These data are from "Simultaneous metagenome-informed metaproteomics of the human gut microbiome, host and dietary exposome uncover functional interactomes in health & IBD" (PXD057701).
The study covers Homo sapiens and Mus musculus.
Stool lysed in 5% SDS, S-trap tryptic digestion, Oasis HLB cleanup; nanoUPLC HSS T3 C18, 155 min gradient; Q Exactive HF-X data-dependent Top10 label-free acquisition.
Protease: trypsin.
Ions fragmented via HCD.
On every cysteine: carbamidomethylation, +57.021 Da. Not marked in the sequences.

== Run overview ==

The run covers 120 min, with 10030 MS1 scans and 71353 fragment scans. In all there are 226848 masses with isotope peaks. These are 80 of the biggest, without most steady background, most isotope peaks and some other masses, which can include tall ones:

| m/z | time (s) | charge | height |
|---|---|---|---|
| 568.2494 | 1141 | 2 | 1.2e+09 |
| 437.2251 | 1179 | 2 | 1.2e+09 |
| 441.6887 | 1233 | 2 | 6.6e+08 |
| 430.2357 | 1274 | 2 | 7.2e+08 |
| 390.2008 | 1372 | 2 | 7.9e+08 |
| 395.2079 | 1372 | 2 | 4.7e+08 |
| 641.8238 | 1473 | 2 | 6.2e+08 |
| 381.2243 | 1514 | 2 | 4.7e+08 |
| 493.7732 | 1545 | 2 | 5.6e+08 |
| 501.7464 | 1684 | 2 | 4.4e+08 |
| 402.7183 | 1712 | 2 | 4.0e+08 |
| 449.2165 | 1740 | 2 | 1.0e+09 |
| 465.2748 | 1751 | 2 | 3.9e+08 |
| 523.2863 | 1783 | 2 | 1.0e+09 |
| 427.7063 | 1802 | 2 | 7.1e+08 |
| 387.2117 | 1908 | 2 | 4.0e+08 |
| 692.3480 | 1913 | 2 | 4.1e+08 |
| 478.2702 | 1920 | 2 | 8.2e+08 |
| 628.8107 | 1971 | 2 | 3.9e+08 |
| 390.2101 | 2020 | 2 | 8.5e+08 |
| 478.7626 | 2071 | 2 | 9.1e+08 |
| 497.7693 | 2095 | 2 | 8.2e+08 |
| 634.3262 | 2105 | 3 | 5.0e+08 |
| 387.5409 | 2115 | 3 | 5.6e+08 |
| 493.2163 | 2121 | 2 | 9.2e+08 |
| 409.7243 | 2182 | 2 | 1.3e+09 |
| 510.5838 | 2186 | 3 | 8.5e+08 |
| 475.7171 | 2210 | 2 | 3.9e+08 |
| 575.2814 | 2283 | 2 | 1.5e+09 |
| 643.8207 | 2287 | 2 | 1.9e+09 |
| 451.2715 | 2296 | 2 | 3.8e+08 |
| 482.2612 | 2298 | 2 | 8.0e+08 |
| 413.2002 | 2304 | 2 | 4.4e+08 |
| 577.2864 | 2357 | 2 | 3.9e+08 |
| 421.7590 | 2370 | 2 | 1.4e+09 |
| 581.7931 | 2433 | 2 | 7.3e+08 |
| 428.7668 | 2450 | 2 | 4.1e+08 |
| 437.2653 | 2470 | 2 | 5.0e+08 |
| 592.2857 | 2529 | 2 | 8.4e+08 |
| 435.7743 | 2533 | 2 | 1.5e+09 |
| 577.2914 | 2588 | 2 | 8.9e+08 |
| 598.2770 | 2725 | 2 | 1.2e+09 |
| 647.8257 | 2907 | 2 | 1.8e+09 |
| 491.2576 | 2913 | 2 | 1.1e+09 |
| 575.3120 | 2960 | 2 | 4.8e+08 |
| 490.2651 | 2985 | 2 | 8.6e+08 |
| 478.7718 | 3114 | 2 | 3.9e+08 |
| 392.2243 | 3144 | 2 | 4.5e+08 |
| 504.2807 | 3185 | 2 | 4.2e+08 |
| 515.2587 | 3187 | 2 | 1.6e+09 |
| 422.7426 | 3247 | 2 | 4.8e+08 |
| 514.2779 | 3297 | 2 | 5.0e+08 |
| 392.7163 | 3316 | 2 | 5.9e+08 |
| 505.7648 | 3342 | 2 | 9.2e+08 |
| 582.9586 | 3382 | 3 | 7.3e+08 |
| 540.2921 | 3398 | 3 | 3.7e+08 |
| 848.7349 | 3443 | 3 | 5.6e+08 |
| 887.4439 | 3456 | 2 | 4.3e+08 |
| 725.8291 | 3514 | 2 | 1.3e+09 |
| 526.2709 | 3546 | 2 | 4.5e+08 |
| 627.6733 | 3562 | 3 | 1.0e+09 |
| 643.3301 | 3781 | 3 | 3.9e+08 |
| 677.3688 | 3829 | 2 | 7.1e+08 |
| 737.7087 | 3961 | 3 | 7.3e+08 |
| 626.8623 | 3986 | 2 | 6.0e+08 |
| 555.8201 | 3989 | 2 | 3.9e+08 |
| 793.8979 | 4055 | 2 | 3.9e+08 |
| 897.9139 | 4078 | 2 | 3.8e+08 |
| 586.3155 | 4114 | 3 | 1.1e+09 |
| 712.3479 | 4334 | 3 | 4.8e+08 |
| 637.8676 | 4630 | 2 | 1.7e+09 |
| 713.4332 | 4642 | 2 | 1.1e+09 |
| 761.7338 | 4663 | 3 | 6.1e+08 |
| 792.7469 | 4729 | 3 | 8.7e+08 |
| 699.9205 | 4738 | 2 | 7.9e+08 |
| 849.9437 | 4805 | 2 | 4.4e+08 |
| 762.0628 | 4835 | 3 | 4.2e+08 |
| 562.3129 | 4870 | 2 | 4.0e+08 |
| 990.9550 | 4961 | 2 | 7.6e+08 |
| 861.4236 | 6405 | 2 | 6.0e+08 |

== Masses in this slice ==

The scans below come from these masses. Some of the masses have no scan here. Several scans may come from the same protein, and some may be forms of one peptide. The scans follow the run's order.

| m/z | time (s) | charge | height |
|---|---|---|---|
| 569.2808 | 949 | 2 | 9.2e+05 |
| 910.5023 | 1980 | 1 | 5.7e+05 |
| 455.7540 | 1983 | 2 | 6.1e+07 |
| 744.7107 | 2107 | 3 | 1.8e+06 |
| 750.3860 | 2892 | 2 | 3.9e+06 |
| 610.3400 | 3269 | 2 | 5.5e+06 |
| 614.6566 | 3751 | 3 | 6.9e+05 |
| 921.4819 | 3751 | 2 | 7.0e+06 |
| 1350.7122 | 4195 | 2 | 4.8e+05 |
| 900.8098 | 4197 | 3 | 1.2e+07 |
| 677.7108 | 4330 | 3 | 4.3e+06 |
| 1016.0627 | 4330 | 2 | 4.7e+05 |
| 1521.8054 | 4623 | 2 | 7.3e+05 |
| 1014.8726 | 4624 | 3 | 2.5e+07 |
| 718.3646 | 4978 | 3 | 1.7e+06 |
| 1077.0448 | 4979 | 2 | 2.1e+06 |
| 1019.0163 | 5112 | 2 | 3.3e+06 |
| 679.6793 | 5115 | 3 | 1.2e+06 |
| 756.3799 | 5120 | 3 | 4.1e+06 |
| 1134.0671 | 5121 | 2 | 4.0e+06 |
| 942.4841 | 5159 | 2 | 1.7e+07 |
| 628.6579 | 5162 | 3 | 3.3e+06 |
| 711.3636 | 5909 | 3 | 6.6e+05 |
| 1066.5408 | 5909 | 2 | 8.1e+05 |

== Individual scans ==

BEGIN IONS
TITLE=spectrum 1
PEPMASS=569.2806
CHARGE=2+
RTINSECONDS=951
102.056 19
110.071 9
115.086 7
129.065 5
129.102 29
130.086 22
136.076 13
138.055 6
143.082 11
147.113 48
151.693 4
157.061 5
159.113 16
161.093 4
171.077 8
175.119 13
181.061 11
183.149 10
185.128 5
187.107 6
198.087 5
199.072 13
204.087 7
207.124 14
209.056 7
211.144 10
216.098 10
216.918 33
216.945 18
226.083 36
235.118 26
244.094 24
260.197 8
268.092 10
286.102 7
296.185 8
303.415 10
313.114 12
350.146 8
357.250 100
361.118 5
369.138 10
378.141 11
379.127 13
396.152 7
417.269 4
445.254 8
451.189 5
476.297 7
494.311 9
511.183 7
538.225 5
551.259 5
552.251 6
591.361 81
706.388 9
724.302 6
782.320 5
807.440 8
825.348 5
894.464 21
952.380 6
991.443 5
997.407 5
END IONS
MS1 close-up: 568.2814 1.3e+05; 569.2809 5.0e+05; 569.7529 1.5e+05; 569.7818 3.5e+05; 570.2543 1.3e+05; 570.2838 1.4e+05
Candidates, best first: {"ENSTDPHPIK": 0.99}
Matched peaks:
- 357.250: y3
- 591.361: y5
- 147.113: y1
- 226.083: b2-H2O
- 129.102: y1-H2O
- 235.118: int(PH)
- 244.094: b2
- 130.086: y1-NH3
- 894.464: y8
- 102.056: a1
- 207.124: int(PH-CO)
- 313.114: b3-H2O
- 183.149: int(PI-CO)
- 211.144: int(PI)
- 216.098: a2
- 494.311: y4
- 706.388: y6
- 110.071: imm. H
- 807.440: y7
- 296.185: y5^2+
- 350.146: int(DPH)
- 260.197: y2
- 445.254: int(PHPI)
- 476.297: y4-H2O
- 991.443: b9

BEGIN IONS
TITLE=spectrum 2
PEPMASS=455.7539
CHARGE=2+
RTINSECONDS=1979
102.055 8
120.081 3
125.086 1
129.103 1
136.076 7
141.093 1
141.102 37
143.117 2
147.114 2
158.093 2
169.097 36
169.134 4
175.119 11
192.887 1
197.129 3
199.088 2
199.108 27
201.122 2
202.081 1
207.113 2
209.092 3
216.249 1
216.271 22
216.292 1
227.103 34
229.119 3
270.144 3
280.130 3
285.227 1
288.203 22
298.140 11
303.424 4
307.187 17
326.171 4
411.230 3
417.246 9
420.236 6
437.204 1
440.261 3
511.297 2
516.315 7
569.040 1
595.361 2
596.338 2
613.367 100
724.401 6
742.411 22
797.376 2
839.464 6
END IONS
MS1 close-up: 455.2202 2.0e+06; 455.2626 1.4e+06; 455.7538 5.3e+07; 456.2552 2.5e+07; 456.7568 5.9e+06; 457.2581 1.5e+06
Candidates, best first: {"APEPVEIR": 0.99}
Matched peaks:
- 613.367: y5
- 141.102: a2
- 169.097: b2
- 227.103: int(PE)
- 199.108: int(PE-CO)
- 742.411: y6
- 288.203: y2
- 307.187: y5^2+
- 175.119: y1
- 298.140: b3
- 417.246: y3
- 102.055: imm. E
- 516.315: y4
- 839.464: y7
- 724.401: y6-H2O
- 420.236: y7^2+
- 169.134: int(PV-CO)
- 326.171: int(EPV)
- 229.119: int(VE)
- 411.230: y7-H2O^2+
- 270.144: a3
- 197.129: int(PV)
- 209.092: int(PE-H2O)
- 280.130: b3-H2O
- 158.093: y1-NH3
- 595.361: y5-H2O
- 201.122: int(VE-CO)
- 596.338: y5-NH3

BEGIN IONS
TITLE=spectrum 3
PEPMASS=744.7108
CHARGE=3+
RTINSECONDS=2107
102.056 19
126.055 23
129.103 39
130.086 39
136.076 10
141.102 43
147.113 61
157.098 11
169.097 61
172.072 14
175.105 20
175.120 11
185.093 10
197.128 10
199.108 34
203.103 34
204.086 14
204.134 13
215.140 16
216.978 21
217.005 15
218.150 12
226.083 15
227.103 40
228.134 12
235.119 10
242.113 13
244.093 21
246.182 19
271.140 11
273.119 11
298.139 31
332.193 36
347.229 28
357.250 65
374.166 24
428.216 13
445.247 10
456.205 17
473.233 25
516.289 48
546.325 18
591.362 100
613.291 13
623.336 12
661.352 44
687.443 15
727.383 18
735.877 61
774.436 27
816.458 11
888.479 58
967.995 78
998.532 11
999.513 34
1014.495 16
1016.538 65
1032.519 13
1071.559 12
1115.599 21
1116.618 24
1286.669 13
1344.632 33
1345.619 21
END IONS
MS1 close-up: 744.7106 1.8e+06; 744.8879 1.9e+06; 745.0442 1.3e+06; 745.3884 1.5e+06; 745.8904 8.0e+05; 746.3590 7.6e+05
Candidates, best first: {"APEPVEIREN(hexnac)STDPHPIK": 0.25, "APEPVEIRENS(hexnac)TDPHPIK": 0.05}
Same sequence; the site is what is uncertain.
Matched peaks (top candidate):
- 591.362: y5
- 967.995: y15^2+
- 357.250: y3
- 147.113: y1
- 169.097: b2
- 141.102: a2
- 129.103: y1-H2O
- 130.086: y1-NH3
- 298.139: b3
- 102.056: imm. E
- 1032.519: y16^2+

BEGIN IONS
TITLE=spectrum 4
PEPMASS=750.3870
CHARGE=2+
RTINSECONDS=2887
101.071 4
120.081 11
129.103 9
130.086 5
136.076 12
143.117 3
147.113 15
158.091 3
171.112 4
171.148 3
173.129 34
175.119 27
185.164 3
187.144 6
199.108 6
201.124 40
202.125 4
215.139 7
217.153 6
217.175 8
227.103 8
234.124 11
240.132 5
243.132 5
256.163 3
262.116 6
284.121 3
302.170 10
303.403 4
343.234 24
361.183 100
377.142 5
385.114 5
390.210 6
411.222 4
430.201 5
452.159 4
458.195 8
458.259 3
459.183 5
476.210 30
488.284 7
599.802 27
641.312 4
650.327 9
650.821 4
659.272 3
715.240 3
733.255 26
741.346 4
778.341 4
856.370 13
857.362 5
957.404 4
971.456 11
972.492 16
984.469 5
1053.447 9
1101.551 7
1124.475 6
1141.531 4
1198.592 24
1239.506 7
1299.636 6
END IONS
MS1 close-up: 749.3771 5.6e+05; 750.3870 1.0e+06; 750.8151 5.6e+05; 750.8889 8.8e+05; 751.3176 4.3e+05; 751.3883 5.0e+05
Candidates, best first: {"SLTPEGSQELDPVK": 0.99}
Matched peaks:
- 201.124: b2
- 173.129: a2
- 599.802: y11^2+
- 1198.592: y11
- 343.234: y3
- 972.492: y9
- 147.113: y1
- 302.170: b3
- 129.103: y1-H2O
- 650.327: y12^2+
- 1101.551: y10
- 1299.636: y12
- 130.086: y1-NH3
- 641.312: y12-H2O^2+
- 101.071: imm. Q
- 202.125: b2 13C
- 458.259: y4

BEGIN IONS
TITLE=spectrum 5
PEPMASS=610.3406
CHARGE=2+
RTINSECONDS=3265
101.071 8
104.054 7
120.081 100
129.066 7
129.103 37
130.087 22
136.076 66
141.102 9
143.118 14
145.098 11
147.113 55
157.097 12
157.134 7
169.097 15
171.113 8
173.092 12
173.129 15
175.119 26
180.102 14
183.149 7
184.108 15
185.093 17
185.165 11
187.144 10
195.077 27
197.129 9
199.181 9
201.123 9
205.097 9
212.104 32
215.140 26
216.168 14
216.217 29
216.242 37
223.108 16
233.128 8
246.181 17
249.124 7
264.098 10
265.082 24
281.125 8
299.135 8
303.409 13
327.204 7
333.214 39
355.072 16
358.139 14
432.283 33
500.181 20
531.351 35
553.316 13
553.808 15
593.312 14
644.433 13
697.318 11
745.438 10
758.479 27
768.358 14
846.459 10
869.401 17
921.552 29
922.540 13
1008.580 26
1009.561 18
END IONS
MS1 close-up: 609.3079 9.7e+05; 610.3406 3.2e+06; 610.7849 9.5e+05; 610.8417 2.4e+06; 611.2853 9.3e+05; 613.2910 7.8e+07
Candidates, best first: {"NPSYNLVVSVK": 0.99}
Matched peaks:
- 136.076: imm. Y
- 147.113: y1
- 333.214: y3
- 129.103: y1-H2O
- 531.351: y5
- 432.283: y4
- 212.104: b2
- 195.077: b2-NH3
- 758.479: y7
- 1008.580: y9
- 130.087: y1-NH3
- 246.181: y2
- 184.108: a2
- 644.433: y6
- 553.316: y10^2+
- 281.125: b3-H2O
- 299.135: b3
- 327.204: int(NLV)

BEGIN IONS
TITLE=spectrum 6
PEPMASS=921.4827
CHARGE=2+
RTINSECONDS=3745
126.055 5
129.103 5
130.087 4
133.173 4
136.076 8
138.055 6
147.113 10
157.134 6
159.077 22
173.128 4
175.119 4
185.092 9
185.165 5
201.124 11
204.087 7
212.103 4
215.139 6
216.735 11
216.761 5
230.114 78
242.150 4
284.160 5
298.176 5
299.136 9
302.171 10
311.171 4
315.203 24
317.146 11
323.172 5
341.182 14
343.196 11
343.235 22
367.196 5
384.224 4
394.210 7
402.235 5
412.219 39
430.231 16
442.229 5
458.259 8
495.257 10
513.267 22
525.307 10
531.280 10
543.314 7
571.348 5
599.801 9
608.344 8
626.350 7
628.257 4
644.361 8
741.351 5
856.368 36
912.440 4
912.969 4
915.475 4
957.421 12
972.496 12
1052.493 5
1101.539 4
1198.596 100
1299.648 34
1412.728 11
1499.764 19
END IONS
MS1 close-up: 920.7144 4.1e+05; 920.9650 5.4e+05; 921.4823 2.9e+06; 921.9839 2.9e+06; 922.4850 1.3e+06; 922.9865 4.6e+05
Against scan 4, the neutral mass is about 342.19 Da heavier. Shared peaks include scan 4's y1, y3, y4, y9, y10, y11, y11^2+ and y12. Moved by the same mass: that scan's b2 to 543.314 (b6 here), b3 to 644.361 (b7 here).
Candidates, best first: {"TGAISLTPEGSQELDPVK": 0.99}
Matched peaks:
- 1198.596: y11
- 230.114: b3
- 412.219: b5-H2O
- 1299.648: y12
- 315.203: a4
- 159.077: b2
- 343.235: y3
- 1499.764: y14
- 430.231: b5
- 972.496: y9
- 201.124: int(IS)
- 343.196: b4
- 1412.728: y13
- 147.113: y1
- 525.307: b6-H2O
- 302.171: int(SLT)
- 599.801: y11^2+
- 458.259: y4
- 644.361: b7
- 626.350: b7-H2O
- 543.314: b6
- 215.139: int(LT)
- 571.348: y5
- 129.103: y1-H2O
- 284.160: int(SLT-H2O)
- 402.235: a5
- 1101.539: y10
- 173.128: int(IS-CO)
- 912.969: p-NH3^2+
- 242.150: int(GAI)
- 628.257: int(PEGSQE)
- 915.475: y8
- 212.103: b3-H2O
- 130.087: y1-NH3

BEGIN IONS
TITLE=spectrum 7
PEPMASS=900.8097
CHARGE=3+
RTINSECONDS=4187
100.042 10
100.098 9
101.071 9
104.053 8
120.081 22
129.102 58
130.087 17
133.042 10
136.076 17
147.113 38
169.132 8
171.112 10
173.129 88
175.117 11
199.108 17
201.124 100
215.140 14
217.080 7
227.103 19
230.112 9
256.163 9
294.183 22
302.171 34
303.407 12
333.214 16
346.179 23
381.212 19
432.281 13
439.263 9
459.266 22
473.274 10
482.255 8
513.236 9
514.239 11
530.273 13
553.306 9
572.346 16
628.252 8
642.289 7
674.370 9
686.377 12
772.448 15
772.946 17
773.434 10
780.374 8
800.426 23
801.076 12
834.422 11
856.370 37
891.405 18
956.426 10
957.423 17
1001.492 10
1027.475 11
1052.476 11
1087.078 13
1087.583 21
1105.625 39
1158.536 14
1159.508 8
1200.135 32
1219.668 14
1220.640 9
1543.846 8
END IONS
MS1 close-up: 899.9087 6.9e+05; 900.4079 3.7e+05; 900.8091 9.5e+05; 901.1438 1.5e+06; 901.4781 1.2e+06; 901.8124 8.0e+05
Against scan 4, this peptide measures about 1200.65 Da heavier. The peaks in common include scan 4's b2, b3 and y1. Shifted by that mass, divided by the ion's charge: scan 4's y11^2+ to 1200.135 (y22^2+ here).
Candidates, best first: {"SLTPEGSQELDPVKNPSYNLVVSVK": 0.90}
Matched peaks:
- 201.124: b2
- 173.129: a2
- 129.102: y1-H2O
- 1105.625: y10
- 147.113: y1
- 302.171: b3
- 1200.135: y22^2+
- 800.426: y22^3+
- 1087.583: y20^2+ 13C
- 381.212: b4-H2O
- 227.103: int(PE)
- 772.946: y14^2+ 13C
- 199.108: int(TP)
- 130.087: y1-NH3
- 136.076: imm. Y
- 333.214: y3
- 772.448: y14^2+
- 215.140: int(LT)
- 1219.668: y11
- 432.281: y4
- 1087.078: y20^2+
- 171.112: int(TP-CO)
- 101.071: imm. Q
- 439.263: int(PVKN)

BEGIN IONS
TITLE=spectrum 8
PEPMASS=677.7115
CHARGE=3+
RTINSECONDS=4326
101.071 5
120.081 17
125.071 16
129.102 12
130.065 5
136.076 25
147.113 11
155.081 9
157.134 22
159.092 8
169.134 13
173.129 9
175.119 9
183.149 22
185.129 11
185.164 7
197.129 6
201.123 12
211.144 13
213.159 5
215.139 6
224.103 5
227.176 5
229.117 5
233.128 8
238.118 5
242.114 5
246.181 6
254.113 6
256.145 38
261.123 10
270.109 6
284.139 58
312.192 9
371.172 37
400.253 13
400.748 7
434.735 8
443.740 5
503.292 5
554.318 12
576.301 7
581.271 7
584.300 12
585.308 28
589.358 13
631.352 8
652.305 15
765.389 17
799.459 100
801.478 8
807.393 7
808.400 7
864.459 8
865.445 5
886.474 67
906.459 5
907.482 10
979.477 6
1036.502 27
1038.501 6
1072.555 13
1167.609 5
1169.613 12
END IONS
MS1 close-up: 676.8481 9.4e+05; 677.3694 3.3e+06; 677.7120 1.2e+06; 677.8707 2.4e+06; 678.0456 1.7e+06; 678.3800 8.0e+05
Candidates, best first: {"ALDSHGAIVDGPVPITIEVK": 0.99}
Matched peaks:
- 1036.502: b11
- 157.134: a2
- 765.389: b8
- 652.305: b7
- 589.358: y5
- 400.253: y7^2+
- 129.102: y1-H2O
- 147.113: y1
- 185.129: b2
- 864.459: b9
- 581.271: b6
- 246.181: y2
- 979.477: b10

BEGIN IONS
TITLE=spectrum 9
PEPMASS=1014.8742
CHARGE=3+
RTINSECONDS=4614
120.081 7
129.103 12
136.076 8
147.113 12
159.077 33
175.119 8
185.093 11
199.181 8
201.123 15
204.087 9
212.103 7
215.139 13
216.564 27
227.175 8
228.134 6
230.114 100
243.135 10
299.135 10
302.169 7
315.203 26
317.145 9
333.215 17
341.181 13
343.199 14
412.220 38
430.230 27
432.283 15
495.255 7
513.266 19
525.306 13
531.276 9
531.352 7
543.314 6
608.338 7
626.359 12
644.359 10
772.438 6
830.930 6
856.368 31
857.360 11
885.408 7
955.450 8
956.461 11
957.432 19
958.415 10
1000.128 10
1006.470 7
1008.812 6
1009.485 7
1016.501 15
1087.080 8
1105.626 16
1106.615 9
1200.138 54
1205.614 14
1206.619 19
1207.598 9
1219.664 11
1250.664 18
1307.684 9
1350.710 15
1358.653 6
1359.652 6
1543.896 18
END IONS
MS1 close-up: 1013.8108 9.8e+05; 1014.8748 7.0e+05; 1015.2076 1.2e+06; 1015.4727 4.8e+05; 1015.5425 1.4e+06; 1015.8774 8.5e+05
Relative to scan 7, this peptide measures about 342.19 Da heavier. Recurring here: scan 7's y1, y3, y4, y10, y11, y14^2+, y20^2+ and y22^2+. Shifted by that mass: that scan's b2 to 543.314 (b6 here), b3 to 644.359 (b7 here).
Candidates, best first: {"TGAISLTPEGSQELDPVKNPSYNLVVSVK": 0.99}
Matched peaks:
- 230.114: b3
- 1200.138: y22^2+
- 412.220: b5-H2O
- 159.077: b2
- 430.230: b5
- 315.203: y3-H2O
- 1543.896: y14
- 1250.664: y23^2+
- 333.215: y3
- 1105.626: y10
- 432.283: y4
- 1350.710: y25^2+
- 201.123: int(IS)
- 343.199: b4
- 215.139: int(LT)
- 525.306: b6-H2O
- 147.113: y1
- 129.103: y1-H2O
- 626.359: b7-H2O
- 185.093: int(PS)
- 1219.664: y11
- 299.135: int(NPS)
- 644.359: b7
- 243.135: int(EL)
- 136.076: imm. Y
- 1087.080: y20^2+
- 302.169: int(SLT)
- 212.103: b3-H2O
- 531.352: y5
- 228.134: int(NL)
- 772.438: y14^2+
- 543.314: b6

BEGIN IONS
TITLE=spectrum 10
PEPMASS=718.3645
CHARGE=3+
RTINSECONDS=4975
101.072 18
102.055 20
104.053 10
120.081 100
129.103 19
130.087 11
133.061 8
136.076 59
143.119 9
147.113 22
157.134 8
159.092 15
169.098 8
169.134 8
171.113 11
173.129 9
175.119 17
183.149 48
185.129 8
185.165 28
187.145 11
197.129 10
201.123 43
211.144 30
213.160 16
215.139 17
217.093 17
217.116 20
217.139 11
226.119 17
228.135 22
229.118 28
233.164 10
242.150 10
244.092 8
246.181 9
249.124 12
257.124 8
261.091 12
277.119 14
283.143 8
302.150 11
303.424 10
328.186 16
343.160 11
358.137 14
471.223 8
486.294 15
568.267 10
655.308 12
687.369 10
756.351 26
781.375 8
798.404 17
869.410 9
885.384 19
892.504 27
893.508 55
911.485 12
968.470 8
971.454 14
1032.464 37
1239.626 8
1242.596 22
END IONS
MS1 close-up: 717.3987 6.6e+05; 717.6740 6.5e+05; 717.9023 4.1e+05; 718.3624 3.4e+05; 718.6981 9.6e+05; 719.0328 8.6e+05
Candidates, best first: {"VIDINDQIPIFETSNYGSK": 0.99}
Matched peaks:
- 120.081: imm. F
- 136.076: imm. Y
- 1032.464: y9
- 185.165: a2
- 756.351: y7
- 1242.596: y11
- 147.113: y1
- 217.116: y2-NH3
- 102.055: imm. E
- 885.384: y8
- 129.103: y1-H2O
- 101.072: imm. Q
- 798.404: b7
- 213.160: b2
- 328.186: b3
- 358.137: int(NDQ)
- 655.308: y6
- 911.485: b8
- 130.087: y1-NH3
- 343.160: int(DIN)
- 568.267: y5
- 471.223: int(INDQ)
- 781.375: b7-NH3

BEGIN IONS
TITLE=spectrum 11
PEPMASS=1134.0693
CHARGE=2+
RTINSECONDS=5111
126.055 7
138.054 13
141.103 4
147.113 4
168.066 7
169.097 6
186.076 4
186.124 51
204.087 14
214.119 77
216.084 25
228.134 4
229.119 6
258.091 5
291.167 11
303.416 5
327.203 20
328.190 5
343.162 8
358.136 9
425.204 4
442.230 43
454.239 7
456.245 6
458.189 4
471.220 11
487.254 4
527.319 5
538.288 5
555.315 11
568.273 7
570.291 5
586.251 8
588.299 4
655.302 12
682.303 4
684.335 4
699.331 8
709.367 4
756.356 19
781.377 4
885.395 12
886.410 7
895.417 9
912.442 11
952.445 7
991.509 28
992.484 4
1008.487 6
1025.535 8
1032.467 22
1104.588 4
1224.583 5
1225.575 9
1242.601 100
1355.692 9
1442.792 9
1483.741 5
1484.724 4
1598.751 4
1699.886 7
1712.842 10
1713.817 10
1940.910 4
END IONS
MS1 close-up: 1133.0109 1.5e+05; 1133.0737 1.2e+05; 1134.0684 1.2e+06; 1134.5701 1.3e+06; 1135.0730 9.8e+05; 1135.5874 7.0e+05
Against scan 10, the neutral mass is about 114.05 Da heavier. Shared peaks include scan 10's y1, y5, y6, y7, y8, y9 and y11. Moved by the same mass: that scan's b2 to 327.203 (b3 here), b3 to 442.230 (b4 here), b7 to 912.442 (b8 here), b8 to 1025.535 (b9 here).
Candidates, best first: {"NVIDINDQIPIFETSNYGSK": 0.99}
Matched peaks:
- 1242.601: y11
- 214.119: b2
- 186.124: a2
- 442.230: b4
- 1032.467: y9
- 327.203: b3
- 756.356: y7
- 655.302: y6
- 885.395: y8
- 291.167: y3
- 912.442: b8
- 471.220: int(INDQ)
- 555.315: b5
- 1355.692: y12
- 358.136: int(NDQ)
- 895.417: b8-NH3
- 1225.575: y11-NH3
- 1025.535: b9
- 343.162: int(DIN)
- 568.273: y5
- 456.245: int(IDIN)
- 229.119: int(ID)
- 527.319: a5
- 1224.583: y11-H2O
- 538.288: b5-NH3
- 1483.741: y13
- 328.190: int(VID)
- 458.189: int(DIND)
- 147.113: y1
- 487.254: int(PIFE)
- 588.299: int(PIFET)
- 228.134: int(IN)
- 425.204: b4-NH3
- 1940.910: y17

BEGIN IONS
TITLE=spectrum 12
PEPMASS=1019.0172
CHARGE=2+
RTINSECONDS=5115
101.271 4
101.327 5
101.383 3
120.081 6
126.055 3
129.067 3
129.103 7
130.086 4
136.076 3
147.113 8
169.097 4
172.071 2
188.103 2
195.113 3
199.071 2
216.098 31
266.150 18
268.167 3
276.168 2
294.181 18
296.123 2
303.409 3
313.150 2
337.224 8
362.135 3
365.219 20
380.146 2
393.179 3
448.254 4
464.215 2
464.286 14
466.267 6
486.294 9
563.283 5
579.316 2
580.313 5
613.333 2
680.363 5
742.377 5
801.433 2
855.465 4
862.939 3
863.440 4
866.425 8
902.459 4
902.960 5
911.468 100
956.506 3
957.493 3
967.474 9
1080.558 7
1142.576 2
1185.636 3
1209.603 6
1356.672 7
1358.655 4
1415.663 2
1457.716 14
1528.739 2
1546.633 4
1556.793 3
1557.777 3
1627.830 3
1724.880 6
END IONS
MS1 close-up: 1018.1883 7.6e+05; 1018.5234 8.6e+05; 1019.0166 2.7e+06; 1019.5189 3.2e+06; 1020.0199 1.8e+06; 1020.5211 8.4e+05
Candidates, best first: {"TNPPAVTFELTGETDGIFK": 0.99}
Matched peaks:
- 911.468: y17^2+
- 216.098: b2
- 365.219: int(PPAV)
- 294.181: y2
- 266.150: int(PPA)
- 1457.716: y13
- 464.286: y4
- 967.474: y9
- 866.425: y8
- 147.113: y1
- 1356.672: y12
- 129.103: y1-H2O
- 1080.558: y10
- 1724.880: y16
- 466.267: int(PPAVT)
- 1209.603: y11
- 120.081: imm. F
- 680.363: y6
- 580.313: b6
- 902.960: y17-NH3^2+
- 563.283: b6-NH3
- 130.086: y1-NH3
- 902.459: y17-H2O^2+
- 169.097: int(PA)
- 863.440: y16^2+ 13C
- 195.113: int(PP)
- 1556.793: y14
- 268.167: int(PAV)
- 862.939: y16^2+
- 393.179: b4-NH3
- 1627.830: y15
- 613.333: int(PPAVTF)
- 579.316: y5
- 199.071: b2-NH3
- 313.150: b3
- 296.123: b3-NH3
- 464.215: b5-NH3
- 188.103: a2

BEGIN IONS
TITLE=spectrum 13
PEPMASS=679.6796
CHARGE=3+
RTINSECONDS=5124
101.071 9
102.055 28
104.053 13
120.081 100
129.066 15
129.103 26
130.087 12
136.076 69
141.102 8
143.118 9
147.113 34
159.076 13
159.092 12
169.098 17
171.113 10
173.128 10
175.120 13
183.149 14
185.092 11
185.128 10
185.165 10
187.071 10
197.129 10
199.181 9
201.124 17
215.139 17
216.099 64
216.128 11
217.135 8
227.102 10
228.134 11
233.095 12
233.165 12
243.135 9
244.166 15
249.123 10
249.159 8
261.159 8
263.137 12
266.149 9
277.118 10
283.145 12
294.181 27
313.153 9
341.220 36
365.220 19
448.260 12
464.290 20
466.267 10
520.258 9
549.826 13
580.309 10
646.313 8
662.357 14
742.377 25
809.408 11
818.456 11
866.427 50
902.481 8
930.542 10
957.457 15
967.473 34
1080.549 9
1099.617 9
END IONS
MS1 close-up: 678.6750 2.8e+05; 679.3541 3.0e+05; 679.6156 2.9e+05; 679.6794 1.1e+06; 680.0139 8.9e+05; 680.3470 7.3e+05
The same neutral mass as scan 12, at another charge and at about the same time. Recurring here: that scan's b3, b6, y1, y2, y4, y8, y9 and y10.
Candidates, best first: {"TNPPAVTFELTGETDGIFK": 0.99}
Matched peaks:
- 120.081: imm. F
- 216.099: b2
- 866.427: y8
- 967.473: y9
- 147.113: y1
- 102.055: imm. E
- 294.181: y2
- 129.103: y1-H2O
- 464.290: y4
- 365.220: int(PPAV)
- 957.457: b9
- 662.357: y6-H2O
- 130.087: y1-NH3
- 809.408: y7
- 466.267: int(PPAVT)
- 580.309: b6
- 1080.549: y10
- 266.149: int(PPA)
- 313.153: b3

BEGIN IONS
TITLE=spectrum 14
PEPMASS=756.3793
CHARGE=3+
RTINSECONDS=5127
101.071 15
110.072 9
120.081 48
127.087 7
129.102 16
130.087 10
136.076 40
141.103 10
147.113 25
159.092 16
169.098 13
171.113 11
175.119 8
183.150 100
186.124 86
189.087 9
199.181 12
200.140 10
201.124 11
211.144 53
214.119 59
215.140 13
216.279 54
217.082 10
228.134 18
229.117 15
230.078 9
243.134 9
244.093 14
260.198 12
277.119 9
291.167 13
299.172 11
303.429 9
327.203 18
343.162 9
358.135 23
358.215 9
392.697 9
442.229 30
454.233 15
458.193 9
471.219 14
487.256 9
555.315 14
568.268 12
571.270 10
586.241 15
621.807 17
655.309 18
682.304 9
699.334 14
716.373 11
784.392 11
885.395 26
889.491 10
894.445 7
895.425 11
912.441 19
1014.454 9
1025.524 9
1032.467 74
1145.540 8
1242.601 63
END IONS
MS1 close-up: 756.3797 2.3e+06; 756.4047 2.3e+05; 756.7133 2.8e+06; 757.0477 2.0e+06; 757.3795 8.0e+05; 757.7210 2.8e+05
The same neutral mass as scan 11, in a different charge state and at about the same time. Shared peaks include scan 11's b9, y1, y3, y5, y6, y8, y9 and y11.
Candidates, best first: {"NVIDINDQIPIFETSNYGSK": 0.99}
Matched peaks:
- 183.150: int(IP-CO)
- 186.124: a2
- 1032.467: y9
- 1242.601: y11
- 214.119: b2
- 211.144: int(IP)
- 120.081: imm. F
- 136.076: imm. Y
- 442.229: b4
- 885.395: y8
- 147.113: y1
- 358.135: int(NDQ)
- 912.441: b8
- 327.203: b3
- 228.134: int(IN)
- 655.309: y6
- 621.807: y11^2+
- 129.102: y1-H2O
- 454.233: y4
- 101.071: imm. Q
- 229.117: int(ID)
- 471.219: int(INDQ)
- 244.093: int(DQ)
- 555.315: b5
- 291.167: y3
- 568.268: y5
- 201.124: int(ID-CO)
- 895.425: b8-NH3
- 784.392: b7
- 200.140: int(IN-CO)
- 130.087: y1-NH3
- 230.078: int(ND)
- 1025.524: b9
- 487.256: int(PIFE)
- 277.119: int(FE)
- 1014.454: y9-H2O
- 343.162: int(DIN)
- 189.087: int(TS)
- 358.215: int(PIF)
- 1145.540: y10
- 894.445: b8-H2O

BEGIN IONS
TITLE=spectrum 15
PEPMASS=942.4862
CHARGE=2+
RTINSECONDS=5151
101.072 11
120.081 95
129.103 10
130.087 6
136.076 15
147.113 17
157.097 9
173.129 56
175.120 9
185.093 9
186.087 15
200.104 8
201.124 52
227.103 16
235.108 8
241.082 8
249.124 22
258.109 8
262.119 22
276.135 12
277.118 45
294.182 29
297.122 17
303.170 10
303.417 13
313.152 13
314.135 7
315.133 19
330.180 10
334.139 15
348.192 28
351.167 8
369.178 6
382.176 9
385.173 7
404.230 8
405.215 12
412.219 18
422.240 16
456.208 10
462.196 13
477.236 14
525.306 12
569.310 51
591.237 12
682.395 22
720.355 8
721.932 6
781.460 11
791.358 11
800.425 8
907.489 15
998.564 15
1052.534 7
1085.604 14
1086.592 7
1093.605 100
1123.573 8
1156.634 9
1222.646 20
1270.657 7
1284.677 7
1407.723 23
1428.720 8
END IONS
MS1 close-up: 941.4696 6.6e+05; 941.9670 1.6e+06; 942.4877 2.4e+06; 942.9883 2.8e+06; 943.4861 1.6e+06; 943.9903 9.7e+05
Candidates, best first: {"SIFEGQEPSQVIFQFK": 0.99}
Matched peaks:
- 1093.605: y9
- 120.081: imm. F
- 173.129: a2
- 201.124: b2
- 569.310: y4
- 277.118: int(FE)
- 294.182: y2
- 348.192: b3
- 1407.723: y12
- 682.395: y5
- 249.124: int(FE-CO)
- 1222.646: y10
- 315.133: int(EGQ)
- 412.219: int(PSQV)
- 297.122: int(EGQ-H2O)
- 147.113: y1
- 422.240: y3
- 227.103: int(EP)
- 186.087: int(GQ)
- 334.139: int(FEG)
- 477.236: b4
- 462.196: int(FEGQ)
- 313.152: int(PSQ)
- 276.135: int(FQ)
- 525.306: int(PSQVI)
- 405.215: y3-NH3
- 101.072: imm. Q
- 781.460: y6
- 791.358: b7
- 129.103: y1-H2O
- 330.180: b3-H2O
- 185.093: int(PS)
- 157.097: int(PS-CO)
- 258.109: int(QE)
- 404.230: y3-H2O
- 314.135: int(EPS)
- 130.087: y1-NH3

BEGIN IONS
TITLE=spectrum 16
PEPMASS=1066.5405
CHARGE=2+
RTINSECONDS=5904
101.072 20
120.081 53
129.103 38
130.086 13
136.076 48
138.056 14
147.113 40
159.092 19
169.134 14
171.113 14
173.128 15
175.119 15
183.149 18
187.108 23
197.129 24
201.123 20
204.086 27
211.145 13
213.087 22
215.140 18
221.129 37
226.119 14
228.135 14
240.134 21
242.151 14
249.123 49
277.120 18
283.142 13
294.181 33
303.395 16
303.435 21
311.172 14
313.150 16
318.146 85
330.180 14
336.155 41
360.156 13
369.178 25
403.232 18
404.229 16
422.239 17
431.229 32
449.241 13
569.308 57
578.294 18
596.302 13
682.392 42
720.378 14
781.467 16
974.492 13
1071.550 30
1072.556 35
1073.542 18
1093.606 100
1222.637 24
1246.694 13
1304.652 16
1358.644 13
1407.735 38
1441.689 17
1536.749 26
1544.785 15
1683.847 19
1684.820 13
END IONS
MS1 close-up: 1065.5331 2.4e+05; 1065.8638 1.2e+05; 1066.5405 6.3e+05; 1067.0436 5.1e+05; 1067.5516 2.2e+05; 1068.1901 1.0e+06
Against scan 15, the neutral mass is about 248.11 Da heavier. Recurring here: scan 15's y2, y3, y4, y5, y6, y9, y10 and y12. Moved by the same mass: scan 15's b2 to 449.241 (b4 here), b3 to 596.302 (b5 here).
Candidates, best first: {"TFSIFEGQEPSQVIFQFK": 0.99}
Matched peaks:
- 1093.606: y9
- 318.146: b3-H2O
- 569.308: y4
- 120.081: imm. F
- 249.123: b2
- 682.392: y5
- 336.155: b3
- 147.113: y1
- 1407.735: y12
- 129.103: y1-H2O
- 221.129: a2
- 294.181: y2
- 431.229: b4-H2O
- 1536.749: y13
- 1222.637: y10
- 201.123: int(SI)
- 101.072: imm. Q
- 1683.847: y14
- 277.120: int(FE)
- 578.294: b5-H2O
- 422.239: y3
- 781.467: y6
- 313.150: int(PSQ)
- 404.229: y3-H2O
- 173.128: int(SI-CO)
- 228.135: int(QV)
- 130.086: y1-NH3
- 449.241: b4
- 596.302: b5

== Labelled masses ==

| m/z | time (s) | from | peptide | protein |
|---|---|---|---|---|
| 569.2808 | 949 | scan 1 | ENSTDPHPIK | Cdh17 |
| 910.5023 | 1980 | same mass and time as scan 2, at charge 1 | APEPVEIR | Cdh17 |
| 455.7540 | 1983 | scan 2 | APEPVEIR | Cdh17 |
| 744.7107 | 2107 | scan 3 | APEPVEIREN(hexnac)STDPHPIK (only a guess) | Cdh17, if the peptide is right |
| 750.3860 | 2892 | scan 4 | SLTPEGSQELDPVK | Cdh17 |
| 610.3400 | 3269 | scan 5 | NPSYNLVVSVK | Cdh17 |
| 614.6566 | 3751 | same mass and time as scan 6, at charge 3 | TGAISLTPEGSQELDPVK | Cdh17 |
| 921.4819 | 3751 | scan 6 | TGAISLTPEGSQELDPVK | Cdh17 |
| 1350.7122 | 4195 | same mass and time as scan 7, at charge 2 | SLTPEGSQELDPVKNPSYNLVVSVK | Cdh17 |
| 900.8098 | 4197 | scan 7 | SLTPEGSQELDPVKNPSYNLVVSVK | Cdh17 |
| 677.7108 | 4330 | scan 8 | ALDSHGAIVDGPVPITIEVK | Cdh17 |
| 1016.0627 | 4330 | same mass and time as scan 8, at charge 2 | ALDSHGAIVDGPVPITIEVK | Cdh17 |
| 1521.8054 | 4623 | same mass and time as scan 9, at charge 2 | TGAISLTPEGSQELDPVKNPSYNLVVSVK | Cdh17 |
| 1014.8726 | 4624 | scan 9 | TGAISLTPEGSQELDPVKNPSYNLVVSVK | Cdh17 |
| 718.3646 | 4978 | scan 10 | VIDINDQIPIFETSNYGSK | Cdh17 |
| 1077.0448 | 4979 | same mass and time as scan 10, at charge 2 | VIDINDQIPIFETSNYGSK | Cdh17 |
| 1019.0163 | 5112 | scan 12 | TNPPAVTFELTGETDGIFK | Cdh17 |
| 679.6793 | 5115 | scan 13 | TNPPAVTFELTGETDGIFK | Cdh17 |
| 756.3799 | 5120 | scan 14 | NVIDINDQIPIFETSNYGSK | Cdh17 |
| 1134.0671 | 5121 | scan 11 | NVIDINDQIPIFETSNYGSK | Cdh17 |
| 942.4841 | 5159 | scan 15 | SIFEGQEPSQVIFQFK | Cdh17 |
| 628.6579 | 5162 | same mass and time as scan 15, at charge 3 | SIFEGQEPSQVIFQFK | Cdh17 |
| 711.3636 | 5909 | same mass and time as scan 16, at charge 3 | TFSIFEGQEPSQVIFQFK | Cdh17 |
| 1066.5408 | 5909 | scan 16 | TFSIFEGQEPSQVIFQFK | Cdh17 |

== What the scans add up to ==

- Scans 1, 2, 4, 5, 6, 7, 8, 9, 10, 11, 12, 13, 14, 15 and 16: 13 peptides of Cadherin-17 (Cdh17, Q9R100, Mus musculus). These scans cover residues 34-70, 97-116, 185-213, 240-257 and 437-456 of its 827 residues. Scan 3 may belong here too.